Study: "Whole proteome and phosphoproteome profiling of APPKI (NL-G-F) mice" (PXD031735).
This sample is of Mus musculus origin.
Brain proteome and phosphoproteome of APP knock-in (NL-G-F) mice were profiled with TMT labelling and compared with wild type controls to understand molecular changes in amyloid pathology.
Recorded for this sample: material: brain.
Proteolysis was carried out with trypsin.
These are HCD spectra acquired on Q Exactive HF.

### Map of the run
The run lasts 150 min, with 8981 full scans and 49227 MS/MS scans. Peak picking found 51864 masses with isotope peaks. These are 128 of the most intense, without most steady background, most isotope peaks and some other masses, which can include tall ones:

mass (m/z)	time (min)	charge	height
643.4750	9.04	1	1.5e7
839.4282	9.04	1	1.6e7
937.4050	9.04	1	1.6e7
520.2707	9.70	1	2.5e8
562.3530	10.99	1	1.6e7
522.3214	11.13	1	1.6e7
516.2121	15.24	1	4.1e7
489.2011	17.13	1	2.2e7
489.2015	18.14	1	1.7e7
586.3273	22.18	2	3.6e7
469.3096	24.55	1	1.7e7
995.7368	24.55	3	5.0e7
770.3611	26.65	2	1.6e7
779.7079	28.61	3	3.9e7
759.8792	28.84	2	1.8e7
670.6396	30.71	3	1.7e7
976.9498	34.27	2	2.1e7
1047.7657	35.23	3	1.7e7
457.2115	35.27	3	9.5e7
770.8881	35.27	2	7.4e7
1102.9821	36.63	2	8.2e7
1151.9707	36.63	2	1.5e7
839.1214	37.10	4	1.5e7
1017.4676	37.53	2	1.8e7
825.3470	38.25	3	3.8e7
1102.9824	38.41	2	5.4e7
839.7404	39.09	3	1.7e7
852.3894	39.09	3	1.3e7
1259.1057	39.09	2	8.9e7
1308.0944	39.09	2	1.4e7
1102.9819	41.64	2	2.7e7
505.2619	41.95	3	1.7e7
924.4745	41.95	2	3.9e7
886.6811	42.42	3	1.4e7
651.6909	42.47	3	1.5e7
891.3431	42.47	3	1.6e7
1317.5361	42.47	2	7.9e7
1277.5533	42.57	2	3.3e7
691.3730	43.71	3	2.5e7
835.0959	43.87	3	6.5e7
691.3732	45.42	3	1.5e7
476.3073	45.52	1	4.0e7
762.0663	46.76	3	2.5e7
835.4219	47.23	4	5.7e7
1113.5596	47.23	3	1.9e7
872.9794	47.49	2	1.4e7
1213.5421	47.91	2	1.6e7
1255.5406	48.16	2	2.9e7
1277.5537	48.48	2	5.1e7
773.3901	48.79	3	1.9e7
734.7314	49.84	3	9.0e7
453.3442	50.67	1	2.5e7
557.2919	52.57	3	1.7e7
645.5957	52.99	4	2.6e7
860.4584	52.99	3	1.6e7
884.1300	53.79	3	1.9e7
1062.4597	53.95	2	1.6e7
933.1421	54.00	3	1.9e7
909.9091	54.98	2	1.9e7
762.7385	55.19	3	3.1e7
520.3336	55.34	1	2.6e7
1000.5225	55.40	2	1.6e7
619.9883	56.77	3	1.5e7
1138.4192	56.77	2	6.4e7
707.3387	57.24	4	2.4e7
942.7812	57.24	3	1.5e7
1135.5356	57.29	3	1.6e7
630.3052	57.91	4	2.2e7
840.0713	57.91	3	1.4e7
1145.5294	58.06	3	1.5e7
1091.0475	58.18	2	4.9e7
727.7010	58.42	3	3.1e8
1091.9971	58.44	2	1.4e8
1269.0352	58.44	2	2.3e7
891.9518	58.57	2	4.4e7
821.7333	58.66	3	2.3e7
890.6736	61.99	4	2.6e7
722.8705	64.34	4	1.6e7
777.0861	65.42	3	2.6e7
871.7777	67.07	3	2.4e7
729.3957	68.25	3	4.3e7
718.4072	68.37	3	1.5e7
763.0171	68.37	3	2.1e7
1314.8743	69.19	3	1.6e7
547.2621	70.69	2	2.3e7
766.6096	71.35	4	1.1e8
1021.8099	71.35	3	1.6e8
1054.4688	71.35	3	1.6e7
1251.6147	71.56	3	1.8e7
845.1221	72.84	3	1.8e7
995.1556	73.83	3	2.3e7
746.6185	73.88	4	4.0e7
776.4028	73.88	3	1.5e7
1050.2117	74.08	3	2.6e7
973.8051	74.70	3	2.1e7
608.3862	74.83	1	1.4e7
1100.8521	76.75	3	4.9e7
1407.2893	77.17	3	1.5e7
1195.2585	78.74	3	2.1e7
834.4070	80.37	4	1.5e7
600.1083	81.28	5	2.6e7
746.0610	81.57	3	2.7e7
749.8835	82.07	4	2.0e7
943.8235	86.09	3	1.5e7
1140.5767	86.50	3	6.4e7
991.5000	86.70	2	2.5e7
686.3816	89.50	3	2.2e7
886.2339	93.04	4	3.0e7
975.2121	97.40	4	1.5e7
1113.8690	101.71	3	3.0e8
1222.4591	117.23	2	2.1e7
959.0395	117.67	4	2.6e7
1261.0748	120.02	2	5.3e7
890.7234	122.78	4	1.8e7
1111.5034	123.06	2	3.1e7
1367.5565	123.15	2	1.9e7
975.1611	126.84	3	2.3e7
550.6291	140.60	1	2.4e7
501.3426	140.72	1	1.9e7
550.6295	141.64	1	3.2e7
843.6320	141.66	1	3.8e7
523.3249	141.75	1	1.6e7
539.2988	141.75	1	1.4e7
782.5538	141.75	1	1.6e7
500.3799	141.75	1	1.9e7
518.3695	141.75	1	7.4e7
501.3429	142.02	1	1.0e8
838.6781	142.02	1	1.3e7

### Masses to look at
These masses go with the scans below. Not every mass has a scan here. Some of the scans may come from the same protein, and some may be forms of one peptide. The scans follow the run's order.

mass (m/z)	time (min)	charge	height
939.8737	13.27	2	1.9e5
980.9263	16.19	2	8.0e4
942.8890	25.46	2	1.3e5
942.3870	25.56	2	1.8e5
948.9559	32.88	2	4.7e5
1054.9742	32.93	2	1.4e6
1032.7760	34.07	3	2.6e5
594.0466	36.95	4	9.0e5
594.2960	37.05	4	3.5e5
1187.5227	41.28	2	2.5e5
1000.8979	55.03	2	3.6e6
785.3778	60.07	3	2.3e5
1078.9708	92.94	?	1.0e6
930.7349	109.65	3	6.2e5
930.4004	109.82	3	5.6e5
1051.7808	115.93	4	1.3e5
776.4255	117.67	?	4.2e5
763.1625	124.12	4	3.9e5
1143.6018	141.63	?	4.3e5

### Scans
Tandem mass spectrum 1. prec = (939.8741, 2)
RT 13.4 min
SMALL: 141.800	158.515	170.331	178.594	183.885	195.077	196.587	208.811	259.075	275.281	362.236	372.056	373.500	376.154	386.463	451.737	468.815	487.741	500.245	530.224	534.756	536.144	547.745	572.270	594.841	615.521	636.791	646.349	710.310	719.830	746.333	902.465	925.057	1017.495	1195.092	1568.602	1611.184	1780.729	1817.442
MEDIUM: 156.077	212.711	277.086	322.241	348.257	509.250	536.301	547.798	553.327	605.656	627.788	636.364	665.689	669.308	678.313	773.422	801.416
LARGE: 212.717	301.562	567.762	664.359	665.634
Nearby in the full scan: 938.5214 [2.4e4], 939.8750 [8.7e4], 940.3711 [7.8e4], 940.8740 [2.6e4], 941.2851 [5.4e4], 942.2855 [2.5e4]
Peak labels: b1 +[+304.2071]-G 362.236, b3 +SS 536.301, b4 +Q 664.359, b5 +H 801.416, b6 +T 902.465, b7 +D 1017.495, b7^2 509.250, b4-H2O 646.349, b7-H2O^2 500.245, b9-H3PO4^2 572.270, b10-H3PO4^2 636.791, b11-H3PO4^2 710.310, a4 636.364, a5 773.422
Assignment: [+304.2071]-GSSQHTDS[+79.9663]GEM[+15.9949]EVD
Chance of being right: 99%
Close rivals: nothing close

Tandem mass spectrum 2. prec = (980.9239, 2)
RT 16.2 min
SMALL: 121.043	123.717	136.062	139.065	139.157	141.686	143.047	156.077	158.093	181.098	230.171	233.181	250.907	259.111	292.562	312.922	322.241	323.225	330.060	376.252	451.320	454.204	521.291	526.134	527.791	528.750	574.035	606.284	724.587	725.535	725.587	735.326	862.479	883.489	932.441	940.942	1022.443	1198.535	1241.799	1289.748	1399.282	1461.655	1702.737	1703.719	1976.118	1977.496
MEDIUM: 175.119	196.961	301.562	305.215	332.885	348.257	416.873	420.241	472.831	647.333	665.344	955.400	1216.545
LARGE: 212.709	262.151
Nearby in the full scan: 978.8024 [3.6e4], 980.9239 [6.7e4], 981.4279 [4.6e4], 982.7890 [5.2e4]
Peak labels: y1 +R 175.119, y2 +S 262.151, y6 606.284, y7 +E 735.326, y10 +ASE 1022.443, y12 +PP 1216.545, b1 +[+304.2071]-D 420.241, b2 +T 521.291, y1-NH3 158.093, y12-H2O 1198.535, b4-H3PO4 647.333, whole tag 305.215
Assignment: [+304.2071]-DTGS[+79.9663]PPASEEATGDSR
Chance of being right: 98%
Close rivals: nothing close

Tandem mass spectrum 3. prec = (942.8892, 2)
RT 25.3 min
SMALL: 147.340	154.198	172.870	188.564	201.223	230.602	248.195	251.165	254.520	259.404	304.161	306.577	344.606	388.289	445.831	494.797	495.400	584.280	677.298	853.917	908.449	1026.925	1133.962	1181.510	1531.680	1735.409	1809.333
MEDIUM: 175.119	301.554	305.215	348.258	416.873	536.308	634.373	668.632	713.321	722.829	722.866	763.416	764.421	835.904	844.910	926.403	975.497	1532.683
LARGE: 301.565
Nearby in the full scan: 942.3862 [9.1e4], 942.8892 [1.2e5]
Peak labels: y1 +R 175.119, y2 +E 304.161, b3 +[+304.2071]-TEV 634.373, b4 +E 763.416, b6 +PD 975.497, whole tag 305.215, b4 iso1 764.421
Assignment: [+304.2071]-TEVEPDES[+79.9663]S[+79.9663]AAER picked at isotope +1
Chance of being right: 80%
Close rivals: another sequence or form (20%)

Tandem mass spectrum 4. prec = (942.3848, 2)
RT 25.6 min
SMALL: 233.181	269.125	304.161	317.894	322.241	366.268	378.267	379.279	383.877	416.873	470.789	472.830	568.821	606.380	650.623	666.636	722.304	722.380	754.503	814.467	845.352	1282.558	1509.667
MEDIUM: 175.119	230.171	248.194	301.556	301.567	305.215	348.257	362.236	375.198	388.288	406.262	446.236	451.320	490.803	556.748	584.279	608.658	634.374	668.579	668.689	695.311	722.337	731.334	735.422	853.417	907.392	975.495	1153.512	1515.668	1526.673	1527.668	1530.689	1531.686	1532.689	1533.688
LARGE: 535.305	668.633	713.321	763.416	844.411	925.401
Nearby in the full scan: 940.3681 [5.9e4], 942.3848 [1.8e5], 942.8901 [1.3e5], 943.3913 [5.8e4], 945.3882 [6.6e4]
Peak labels: y1 +R 175.119, y2 +E 304.161, y3 +A 375.198, y4 +A 446.236, b1 +[+304.2071]-T 406.262, b2 +E 535.305, b3 +V 634.374, b4 +E 763.416, b6 +PD 975.495, a1 378.267, a3 606.380, a4 735.422, whole tag 305.215
Assignment: [+304.2071]-TEVEPDES[+79.9663]S[+79.9663]AAER
Chance of being right: 99%
Close rivals: nothing close

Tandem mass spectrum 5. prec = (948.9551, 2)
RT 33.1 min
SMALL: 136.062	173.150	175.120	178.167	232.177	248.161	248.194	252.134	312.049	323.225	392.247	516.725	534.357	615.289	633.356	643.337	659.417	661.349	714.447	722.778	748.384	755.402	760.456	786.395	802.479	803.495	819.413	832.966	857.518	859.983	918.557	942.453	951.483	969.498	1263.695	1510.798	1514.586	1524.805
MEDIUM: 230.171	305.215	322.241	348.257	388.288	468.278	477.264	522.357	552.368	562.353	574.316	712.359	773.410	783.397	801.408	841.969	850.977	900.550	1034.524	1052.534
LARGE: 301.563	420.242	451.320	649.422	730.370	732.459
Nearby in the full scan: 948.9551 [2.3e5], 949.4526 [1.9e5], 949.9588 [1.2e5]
Peak labels: y1 +K[+304.2071] 451.320, y2 +T 552.368, y3 +P 649.422, b1 +[+304.2071]-D 420.242, b2 +G 477.264, b3 +P 574.316, b4 +S 661.349, y2-H2O 534.357, y4-H3PO4 732.459, y5-H3PO4 803.495, y6-H3PO4 900.550, y7-NH3 1052.534, b4-H2O 643.337, b5-H3PO4 730.370, b6-H3PO4 801.408, b8-H3PO4 969.498, a1 392.247, a4 633.356, whole tag 305.215
Assignment: [+304.2071]-DGPSS[+79.9663]APAT[+79.9663]PTK[+304.2071]
Chance of being right: 95%
Close rivals: nothing close

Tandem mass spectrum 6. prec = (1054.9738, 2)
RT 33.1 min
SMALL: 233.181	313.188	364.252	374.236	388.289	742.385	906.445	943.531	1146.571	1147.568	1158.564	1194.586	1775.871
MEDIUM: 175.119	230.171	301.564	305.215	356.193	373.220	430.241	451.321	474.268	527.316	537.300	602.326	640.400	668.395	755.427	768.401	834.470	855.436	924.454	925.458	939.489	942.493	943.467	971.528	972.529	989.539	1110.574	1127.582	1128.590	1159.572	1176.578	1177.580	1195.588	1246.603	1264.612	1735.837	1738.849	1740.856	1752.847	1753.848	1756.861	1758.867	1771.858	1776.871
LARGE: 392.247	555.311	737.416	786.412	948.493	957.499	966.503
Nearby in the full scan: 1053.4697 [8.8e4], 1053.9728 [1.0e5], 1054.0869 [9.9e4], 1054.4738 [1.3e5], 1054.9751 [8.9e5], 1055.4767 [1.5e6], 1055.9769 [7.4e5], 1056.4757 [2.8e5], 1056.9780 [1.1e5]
Peak labels: y1 +R 175.119, y3 +PT 373.220, y4 +T 474.268, y5 +Q 602.326, y7 +PS 786.412, b1 +[+304.2071]-S 392.247, b2 +Y 555.311, b3 +I 668.395, b4 +S 755.427, b6 +PH 989.539, y3-NH3 356.193, y7-H2O 768.401, y8-H3PO4 855.436, b2-H2O 537.300, b4-H2O 737.416, b5-H2O 834.470, b6-H2O 971.528, a1 364.252, a2 527.316, a3 640.400, whole tag 305.215, b6-H2O iso1 972.529
Assignment: [+304.2071]-SYISPHS[+79.9663]S[+79.9663]PSQTPTR
Chance of being right: 75%
Close rivals: [+304.2071]-SYIS[+79.9663]PHSS[+79.9663]PSQTPTR (20%)
The doubt is over which residue is modified.

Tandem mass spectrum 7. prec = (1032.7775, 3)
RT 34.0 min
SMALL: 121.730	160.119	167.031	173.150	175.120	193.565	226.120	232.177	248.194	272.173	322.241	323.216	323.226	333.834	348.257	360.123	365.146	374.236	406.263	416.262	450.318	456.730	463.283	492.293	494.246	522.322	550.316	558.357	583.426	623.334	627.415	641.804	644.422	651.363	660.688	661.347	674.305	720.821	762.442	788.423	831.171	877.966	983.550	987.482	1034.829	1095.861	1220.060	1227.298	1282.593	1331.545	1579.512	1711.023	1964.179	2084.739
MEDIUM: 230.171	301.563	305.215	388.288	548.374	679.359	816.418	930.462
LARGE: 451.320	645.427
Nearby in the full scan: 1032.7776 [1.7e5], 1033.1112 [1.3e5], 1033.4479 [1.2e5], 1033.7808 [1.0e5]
Peak labels: y1 +K[+304.2071] 451.320, y2 +P 548.374, y3 +P 645.427, y3^2 323.216, b1 +[+304.2071]-T 406.263, b2 +G 463.283, b3 +S 550.316, b4 +E 679.359, b5 +H 816.418, b6 +N 930.462, b7 +G 987.482, b7^2 494.246, y3-H2O 627.415, b4-H2O 661.347, b6-H2O^2 456.730, b10-CH4SO 1282.593, a3 522.322, a4 651.363, a5 788.423, int(PM[+15.9949]D) 360.123, whole tag 305.215
Assignment: [+304.2071]-TGSEHNGPM[+15.9949]DGQSGS[+79.9663]ETS[+79.9663]PDPPK[+304.2071]
Chance of being right: 25%
Close rivals: [+304.2071]-TGSEHNGPM[+15.9949]DGQSGSET[+79.9663]S[+79.9663]PDPPK[+304.2071] (25%); [+304.2071]-TGSEHNGPM[+15.9949]DGQS[+79.9663]GSETS[+79.9663]PDPPK[+304.2071] (20%); [+304.2071]-TGSEHNGPM[+15.9949]DGQSGS[+79.9663]ET[+79.9663]SPDPPK[+304.2071] (5%); another sequence or form (25%)
The doubt is over which residue is modified.

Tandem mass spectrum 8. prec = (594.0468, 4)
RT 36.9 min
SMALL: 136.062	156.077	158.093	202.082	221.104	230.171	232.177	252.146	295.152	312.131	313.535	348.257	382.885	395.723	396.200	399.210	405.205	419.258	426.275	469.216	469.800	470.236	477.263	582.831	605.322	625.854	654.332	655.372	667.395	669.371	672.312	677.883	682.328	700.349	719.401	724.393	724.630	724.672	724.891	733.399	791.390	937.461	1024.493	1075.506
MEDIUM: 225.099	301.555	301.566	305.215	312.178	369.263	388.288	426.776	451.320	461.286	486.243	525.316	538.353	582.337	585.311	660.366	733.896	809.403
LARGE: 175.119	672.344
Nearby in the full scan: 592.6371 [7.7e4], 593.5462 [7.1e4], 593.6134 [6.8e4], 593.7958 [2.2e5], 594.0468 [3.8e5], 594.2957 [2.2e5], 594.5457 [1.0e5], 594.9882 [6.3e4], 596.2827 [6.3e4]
Peak labels: y1 +R 175.119, y2 +H 312.178, y3 +S 399.210, y4 +S 486.243, y5 +V 585.311, y6 +S 672.344, y7 +H 809.403, y7^2 405.205, y8 +Q 937.461, y9 +S 1024.493, b1^2 +[+304.2071]-K[+304.2071] 369.263, b2^2 +D 426.776, y1-NH3 158.093, y2-NH3 295.152, y4-NH3 469.216, y6-H2O 654.332, y7-H2O 791.390, y7-H2O^2 396.200, b3-H3PO4^2 461.286, b4-H3PO4^2 525.316, b5-H3PO4^2 582.337, b6-H3PO4^2 625.854, b7-H3PO4^2 669.371, b8-H3PO4^2 733.399, int(NS) 202.082, int(HS) 225.099, int(SSH) 312.131, whole tag 305.215, b8-H3PO4^2 iso1 733.896
Assignment: [+304.2071]-K[+304.2071]DS[+79.9663]QNSSQHSVSSHR picked at isotope +1
Chance of being right: 99%
Close rivals: nothing close

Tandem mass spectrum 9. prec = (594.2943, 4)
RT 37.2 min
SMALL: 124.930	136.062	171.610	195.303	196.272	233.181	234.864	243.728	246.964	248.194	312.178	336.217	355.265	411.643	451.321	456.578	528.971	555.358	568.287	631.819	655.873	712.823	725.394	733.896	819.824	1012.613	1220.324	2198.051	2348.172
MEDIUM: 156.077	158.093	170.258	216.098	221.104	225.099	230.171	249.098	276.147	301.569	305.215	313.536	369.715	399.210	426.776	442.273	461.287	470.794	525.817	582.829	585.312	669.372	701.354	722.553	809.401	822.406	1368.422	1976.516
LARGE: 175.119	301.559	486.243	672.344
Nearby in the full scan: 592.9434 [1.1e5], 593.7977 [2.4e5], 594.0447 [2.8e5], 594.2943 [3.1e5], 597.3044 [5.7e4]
Peak labels: y1 +R 175.119, y2 +H 312.178, y3 +S 399.210, y4 +S 486.243, y5 +V 585.312, y6 +S 672.344, y7 +H 809.401, b2^2 +[+304.2071]-K[+304.2071]D 426.776, b5^2 +S[+79.9663]QN[+0.9840] 631.819, y1-NH3 158.093, y5-NH3 568.287, b3-H3PO4^2 461.287, b5-H3PO4^2 582.829, b8-H3PO4^2 733.896, int(SQ) 216.098, int(HS) 225.099, whole tag 305.215
Assignment: [+304.2071]-K[+304.2071]DS[+79.9663]QN[+0.9840]SSQHSVSSHR picked at isotope +1
Chance of being right: 50%
Close rivals: [+304.2071]-K[+304.2071]DS[+79.9663]Q[+0.9840]NSSQHSVSSHR picked at isotope +1 (40%)

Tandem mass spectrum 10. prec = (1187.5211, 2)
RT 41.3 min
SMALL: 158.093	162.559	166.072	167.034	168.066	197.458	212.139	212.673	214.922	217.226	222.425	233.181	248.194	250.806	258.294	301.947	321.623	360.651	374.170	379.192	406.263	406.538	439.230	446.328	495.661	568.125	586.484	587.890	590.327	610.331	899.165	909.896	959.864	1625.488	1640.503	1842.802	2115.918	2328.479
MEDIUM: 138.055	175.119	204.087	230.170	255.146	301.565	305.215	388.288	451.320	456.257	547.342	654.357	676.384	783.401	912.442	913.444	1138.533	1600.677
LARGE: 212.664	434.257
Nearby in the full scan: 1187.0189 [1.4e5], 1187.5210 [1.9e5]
Peak labels: y1 +R 175.119, y4 +PSP 456.257, y6 +PT 654.357, y7 +E 783.401, y8 +E 912.442, b1 +[+304.2071]-E 434.257, b2 +L 547.342, b3 +E 676.384, y1-NH3 158.093, y2-NH3 255.146, y4-NH3 439.230, a1 406.263, whole tag 305.215, y8 iso1 913.444
Assignment: [+304.2071]-ELES[+79.9663]GTEESDEEPTPSPR picked at isotope +1
Chance of being right: 45%
Close rivals: [+304.2071]-ELESGT[+79.9663]EESDEEPTPSPR picked at isotope +1 (25%); [+304.2071]-ELESGTEES[+79.9663]DEEPTPSPR picked at isotope +1 (15%)
The doubt is over which residue is modified.

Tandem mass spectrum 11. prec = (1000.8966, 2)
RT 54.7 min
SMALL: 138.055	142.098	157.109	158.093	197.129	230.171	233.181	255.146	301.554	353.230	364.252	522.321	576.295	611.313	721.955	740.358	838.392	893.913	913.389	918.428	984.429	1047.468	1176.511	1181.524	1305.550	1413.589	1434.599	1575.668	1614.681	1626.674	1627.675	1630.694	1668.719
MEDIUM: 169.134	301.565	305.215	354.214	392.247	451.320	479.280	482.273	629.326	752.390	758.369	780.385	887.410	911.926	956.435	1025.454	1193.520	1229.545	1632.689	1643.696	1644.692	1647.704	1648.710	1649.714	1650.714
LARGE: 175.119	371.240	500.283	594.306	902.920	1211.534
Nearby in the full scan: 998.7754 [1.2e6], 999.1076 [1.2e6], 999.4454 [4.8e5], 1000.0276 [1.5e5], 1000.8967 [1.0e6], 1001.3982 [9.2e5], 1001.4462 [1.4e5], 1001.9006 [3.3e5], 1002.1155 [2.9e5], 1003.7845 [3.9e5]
Peak labels: y1 +R 175.119, y3 +PV 371.240, y4 +E 500.283, y5 +E 629.326, y6 +E 758.369, y7 +E 887.410, b1 +[+304.2071]-S 392.247, b2 +S 479.280, b3 +D 594.306, b4 +W 780.385, y1-H2O 157.109, y1-NH3 158.093, y3-H2O 353.230, y3-NH3 354.214, y4-H2O 482.273, y5-H2O 611.313, y6-H2O 740.358, y8-H3PO4 956.435, b3-H2O 576.295, a1 364.252, a4 752.390, int(PV-CO) 169.134, int(PV) 197.129, whole tag 305.215
Assignment: [+304.2071]-SSDWS[+79.9663]S[+79.9663]EEEEPVR
Chance of being right: 99%
Close rivals: nothing close

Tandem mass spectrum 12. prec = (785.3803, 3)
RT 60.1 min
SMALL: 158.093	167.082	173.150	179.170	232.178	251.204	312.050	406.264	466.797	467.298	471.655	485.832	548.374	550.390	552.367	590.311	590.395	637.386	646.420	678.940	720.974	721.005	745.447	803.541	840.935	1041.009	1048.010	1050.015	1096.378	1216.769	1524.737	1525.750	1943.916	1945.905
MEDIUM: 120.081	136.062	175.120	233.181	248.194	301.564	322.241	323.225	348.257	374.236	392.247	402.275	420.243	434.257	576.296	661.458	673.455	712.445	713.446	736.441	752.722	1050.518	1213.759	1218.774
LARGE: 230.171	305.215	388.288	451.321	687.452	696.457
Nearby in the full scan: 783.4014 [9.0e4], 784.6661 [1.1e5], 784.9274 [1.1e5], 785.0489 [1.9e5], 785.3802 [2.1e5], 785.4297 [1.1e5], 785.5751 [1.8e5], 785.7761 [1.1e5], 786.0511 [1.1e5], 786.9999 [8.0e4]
Peak labels: y1 +K[+304.2071] 451.321, y4 +PVR 803.541, y4^2 402.275, y5^2 +E 466.797, b1 +[+304.2071]-S 392.247, y2-NH3 590.395, b3-H3PO4 576.296, whole tag 305.215, y5^2 iso1 467.298
Assignment: [+304.2071]-SS[+79.9663]DWSSEEEEPVRK[+304.2071] picked at isotope +1
Chance of being right: 65%
Close rivals: [+304.2071]-SSDWS[+79.9663]SEEEEPVRK[+304.2071] picked at isotope +1 (10%); [+304.2071]-S[+79.9663]SDWSSEEEEPVRK[+304.2071] picked at isotope +1 (5%); [+304.2071]-SSDWSS[+79.9663]EEEEPVRK[+304.2071] picked at isotope +1 (5%)
The doubt is over which residue is modified.

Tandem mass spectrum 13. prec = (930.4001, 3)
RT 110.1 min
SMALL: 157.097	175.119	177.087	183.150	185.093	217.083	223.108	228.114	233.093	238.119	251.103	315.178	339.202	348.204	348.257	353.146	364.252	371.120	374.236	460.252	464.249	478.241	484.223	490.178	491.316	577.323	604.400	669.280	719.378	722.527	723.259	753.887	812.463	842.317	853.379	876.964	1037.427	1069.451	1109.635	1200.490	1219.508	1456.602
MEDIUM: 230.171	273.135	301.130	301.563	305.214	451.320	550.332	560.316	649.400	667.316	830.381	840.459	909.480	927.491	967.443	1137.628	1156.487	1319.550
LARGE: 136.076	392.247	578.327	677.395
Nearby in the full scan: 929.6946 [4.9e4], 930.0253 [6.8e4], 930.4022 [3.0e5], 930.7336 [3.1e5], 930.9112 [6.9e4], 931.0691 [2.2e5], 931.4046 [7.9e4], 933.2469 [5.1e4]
Peak labels: b1 +[+304.2071]-S 392.247, b2 +W 578.327, b3 +V 677.395, b4 +Y 840.459, b5 +S 927.491, b7 +PL 1137.628, b9^2 +HY 719.378, y2-H2O 217.083, y5-H2O 490.178, b2-H2O 560.316, b5-H2O 909.480, b10-H3PO4^2 753.887, a1 364.252, a2 550.332, a3 649.400, a4 812.463, a7 1109.635, int(SP-CO) 157.097, int(SP) 185.093, int(YS-CO) 223.108, int(YS-H2O) 233.093, int(YS) 251.103, int(HY-CO) 273.135, int(HY) 301.130, int(PLH) 348.204, immonium Y 136.076, whole tag 305.214
Assignment: [+304.2071]-SWVYSPLHYS[+79.9663]ARPAS[+79.9663]DGESDT
Chance of being right: 70%
Close rivals: [+304.2071]-SWVYSPLHYS[+79.9663]ARPASDGES[+79.9663]DT (15%); another sequence or form (15%)
The doubt is over which residue is modified.

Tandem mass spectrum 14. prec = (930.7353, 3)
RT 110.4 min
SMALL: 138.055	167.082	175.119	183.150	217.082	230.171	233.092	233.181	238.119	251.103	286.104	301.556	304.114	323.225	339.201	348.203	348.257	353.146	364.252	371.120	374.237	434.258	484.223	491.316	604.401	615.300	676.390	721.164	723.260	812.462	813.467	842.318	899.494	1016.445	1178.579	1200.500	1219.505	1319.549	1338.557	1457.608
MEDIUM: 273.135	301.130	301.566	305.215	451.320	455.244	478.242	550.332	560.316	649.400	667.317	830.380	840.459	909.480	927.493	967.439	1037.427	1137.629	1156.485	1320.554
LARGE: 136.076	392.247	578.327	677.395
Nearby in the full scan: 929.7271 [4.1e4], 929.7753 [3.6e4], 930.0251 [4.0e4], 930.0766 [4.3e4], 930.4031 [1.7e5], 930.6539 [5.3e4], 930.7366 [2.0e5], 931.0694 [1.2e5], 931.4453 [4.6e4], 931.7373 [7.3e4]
Peak labels: b1 +[+304.2071]-S 392.247, b2 +W 578.327, b3 +V 677.395, b4 +Y 840.459, b5 +S 927.493, b7 +PL 1137.629, y2-H2O 217.082, y3-H2O 304.114, b2-H2O 560.316, b5-H2O 909.480, a1 364.252, a2 550.332, a3 649.400, a4 812.462, a5 899.494, int(YS-H2O) 233.092, int(YS) 251.103, int(PLH) 348.203, immonium Y 136.076, whole tag 305.215, a4 iso1 813.467
Assignment: [+304.2071]-SWVYSPLHY[+79.9663]SARPAS[+79.9663]DGESDT picked at isotope +1
Chance of being right: 35%
Close rivals: [+304.2071]-SWVYSPLHYS[+79.9663]ARPAS[+79.9663]DGESDT picked at isotope +1 (25%); [+304.2071]-SWVYSPLHY[+79.9663]S[+79.9663]ARPASDGESDT picked at isotope +1 (20%); [+304.2071]-SWVYSPLHY[+79.9663]SARPASDGES[+79.9663]DT picked at isotope +1 (5%); another sequence or form (15%)
The doubt is over which residue is modified.

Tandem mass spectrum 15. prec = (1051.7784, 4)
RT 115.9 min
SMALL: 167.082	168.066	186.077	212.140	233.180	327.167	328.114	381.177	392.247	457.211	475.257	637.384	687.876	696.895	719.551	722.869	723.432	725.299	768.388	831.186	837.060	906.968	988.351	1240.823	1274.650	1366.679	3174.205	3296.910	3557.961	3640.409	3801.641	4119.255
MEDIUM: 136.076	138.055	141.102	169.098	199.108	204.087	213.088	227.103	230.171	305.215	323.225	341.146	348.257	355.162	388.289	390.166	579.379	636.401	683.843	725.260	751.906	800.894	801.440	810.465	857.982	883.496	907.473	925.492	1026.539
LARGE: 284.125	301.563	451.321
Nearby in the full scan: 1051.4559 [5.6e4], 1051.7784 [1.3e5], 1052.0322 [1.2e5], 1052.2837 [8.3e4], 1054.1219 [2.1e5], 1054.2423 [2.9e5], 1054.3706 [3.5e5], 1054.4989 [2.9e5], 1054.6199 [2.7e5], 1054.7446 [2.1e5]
Peak labels: y1 +K[+304.2071] 451.321, y2 +Q 579.379, y3 +G 636.401, y4 +S 723.432, y5 +S 810.465, y6 +D 925.492, y7 +T 1026.539, y10 +PDQ 1366.679, y10^2 683.843, b1 +[+304.2071]-S 392.247, b12^2 800.894, b14^2 +VL 906.968, y6-H2O 907.473, b6-H3PO4 883.496, b11-H3PO4^2 687.876, b12-H3PO4^2 751.906, b13-H3PO4^2 801.440, b14-H3PO4^2 857.982, int(PAD) 284.125, int(PDQ) 341.146, int(PADA) 355.162, int(PAPD) 381.177, int(PEY) 390.166, immonium Y 136.076, whole tag 305.215
Assignment: [+304.2071]-SLHTAS[+79.9663]PSHGIQVLPEYLPADAPAPDQTDSSGQK[+304.2071] picked at isotope +1
Chance of being right: 60%
Close rivals: [+304.2071]-SLHT[+79.9663]ASPSHGIQVLPEYLPADAPAPDQTDSSGQK[+304.2071] picked at isotope +1 (25%); [+304.2071]-SLHTASPS[+79.9663]HGIQVLPEYLPADAPAPDQTDSSGQK[+304.2071] picked at isotope +1 (5%)
The doubt is over which residue is modified.

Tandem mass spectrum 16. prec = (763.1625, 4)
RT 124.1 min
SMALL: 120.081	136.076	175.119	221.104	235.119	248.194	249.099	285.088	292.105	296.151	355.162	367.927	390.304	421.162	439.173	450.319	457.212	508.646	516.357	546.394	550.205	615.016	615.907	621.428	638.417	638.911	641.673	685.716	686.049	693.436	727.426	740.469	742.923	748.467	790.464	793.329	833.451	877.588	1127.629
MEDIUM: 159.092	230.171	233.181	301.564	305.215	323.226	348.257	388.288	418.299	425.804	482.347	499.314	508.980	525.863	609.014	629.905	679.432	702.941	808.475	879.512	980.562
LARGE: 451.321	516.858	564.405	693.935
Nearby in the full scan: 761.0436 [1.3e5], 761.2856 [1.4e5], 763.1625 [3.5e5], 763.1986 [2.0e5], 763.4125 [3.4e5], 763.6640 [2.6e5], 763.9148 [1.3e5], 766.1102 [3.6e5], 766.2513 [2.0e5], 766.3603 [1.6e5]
Peak labels: y1 +K[+304.2071] 451.321, y2 +L 564.405, y3 +D 679.432, y4 +E 808.475, y5 +A 879.512, y6 +T 980.562, y7 +F 1127.629, b1 +[+304.2071]-L 418.299, b2^2 +K[+304.2071] 425.804, b3^2 +I 482.347, b7^2 742.923, b10^3 +HWD 641.673, y2-H2O 546.394, y4-H2O 790.464, b4-H3PO4^2 516.858, b6-H3PO4^2 629.905, b7-H3PO4^2 693.935, a1 390.304, int(PEQ) 355.162, int(HWD) 439.173, int(PEQHWD) 793.329, immonium F 120.081, immonium W 159.092, whole tag 305.215
Assignment: [+304.2071]-LK[+304.2071]IS[+79.9663]PEQHWDFTAEDLK[+304.2071]
Chance of being right: 99%
Close rivals: nothing close

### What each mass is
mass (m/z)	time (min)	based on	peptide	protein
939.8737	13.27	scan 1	[+304.2071]-GSSQHTDS[+79.9663]GEM[+15.9949]EVD	Hspa4l
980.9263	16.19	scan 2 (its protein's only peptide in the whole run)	[+304.2071]-DTGS[+79.9663]PPASEEATGDSR	Itfg2 (rests on one peptide)
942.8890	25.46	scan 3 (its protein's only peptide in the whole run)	[+304.2071]-TEVEPDES[+79.9663]S[+79.9663]AAER picked at isotope +1 (uncertain)	Adra2c, if the peptide is right (rests on one peptide)
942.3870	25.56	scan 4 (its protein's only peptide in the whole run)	[+304.2071]-TEVEPDES[+79.9663]S[+79.9663]AAER	Adra2c (rests on one peptide)
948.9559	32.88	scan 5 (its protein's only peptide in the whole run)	[+304.2071]-DGPSS[+79.9663]APAT[+79.9663]PTK[+304.2071]	Vcpip1 (rests on one peptide)
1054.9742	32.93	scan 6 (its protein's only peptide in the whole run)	[+304.2071]-SYISPHS[+79.9663]S[+79.9663]PSQTPTR (site uncertain)	Atg2b (rests on one peptide)
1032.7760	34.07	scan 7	[+304.2071]-TGSEHNGPM[+15.9949]DGQSGS[+79.9663]ETS[+79.9663]PDPPK[+304.2071] (only a guess)	Hspa4l, if the peptide is right
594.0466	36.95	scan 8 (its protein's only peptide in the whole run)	[+304.2071]-K[+304.2071]DS[+79.9663]QNSSQHSVSSHR picked at isotope +1	Magi1 (rests on one peptide)
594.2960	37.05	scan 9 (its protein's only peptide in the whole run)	[+304.2071]-K[+304.2071]DS[+79.9663]QN[+0.9840]SSQHSVSSHR picked at isotope +1 (uncertain)	Magi1 (rests on one peptide)
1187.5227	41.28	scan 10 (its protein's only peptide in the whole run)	[+304.2071]-ELES[+79.9663]GTEESDEEPTPSPR picked at isotope +1 (site uncertain)	Map3k4 (rests on one peptide)
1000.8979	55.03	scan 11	[+304.2071]-SSDWS[+79.9663]S[+79.9663]EEEEPVR	Atl1
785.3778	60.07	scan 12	[+304.2071]-SS[+79.9663]DWSSEEEEPVRK[+304.2071] picked at isotope +1 (site uncertain)	Atl1
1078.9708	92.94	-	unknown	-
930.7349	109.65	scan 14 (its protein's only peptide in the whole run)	[+304.2071]-SWVYSPLHY[+79.9663]SARPAS[+79.9663]DGESDT picked at isotope +1 (site uncertain)	Pip5k1c (rests on one peptide)
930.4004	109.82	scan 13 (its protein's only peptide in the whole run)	[+304.2071]-SWVYSPLHYS[+79.9663]ARPAS[+79.9663]DGESDT (site uncertain)	Pip5k1c (rests on one peptide)
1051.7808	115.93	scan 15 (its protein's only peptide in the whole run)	[+304.2071]-SLHTAS[+79.9663]PSHGIQVLPEYLPADAPAPDQTDSSGQK[+304.2071] picked at isotope +1 (site uncertain)	Magi1 (rests on one peptide)
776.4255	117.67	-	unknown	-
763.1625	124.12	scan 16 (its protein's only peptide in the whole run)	[+304.2071]-LK[+304.2071]IS[+79.9663]PEQHWDFTAEDLK[+304.2071]	Map2k4 (rests on one peptide)
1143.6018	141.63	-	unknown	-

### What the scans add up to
- Scans 8, 9 and 15: 2 peptides of Membrane-associated guanylate kinase, WW and PDZ domain-containing protein 1 (Magi1, Q6RHR9). These scans cover residues 731-779 of its 1471 residues.
- Scans 11 and 12: 2 peptides of Atlastin-1 (Atl1, Q8BH66). These scans cover residues 18-31 of its 558 residues.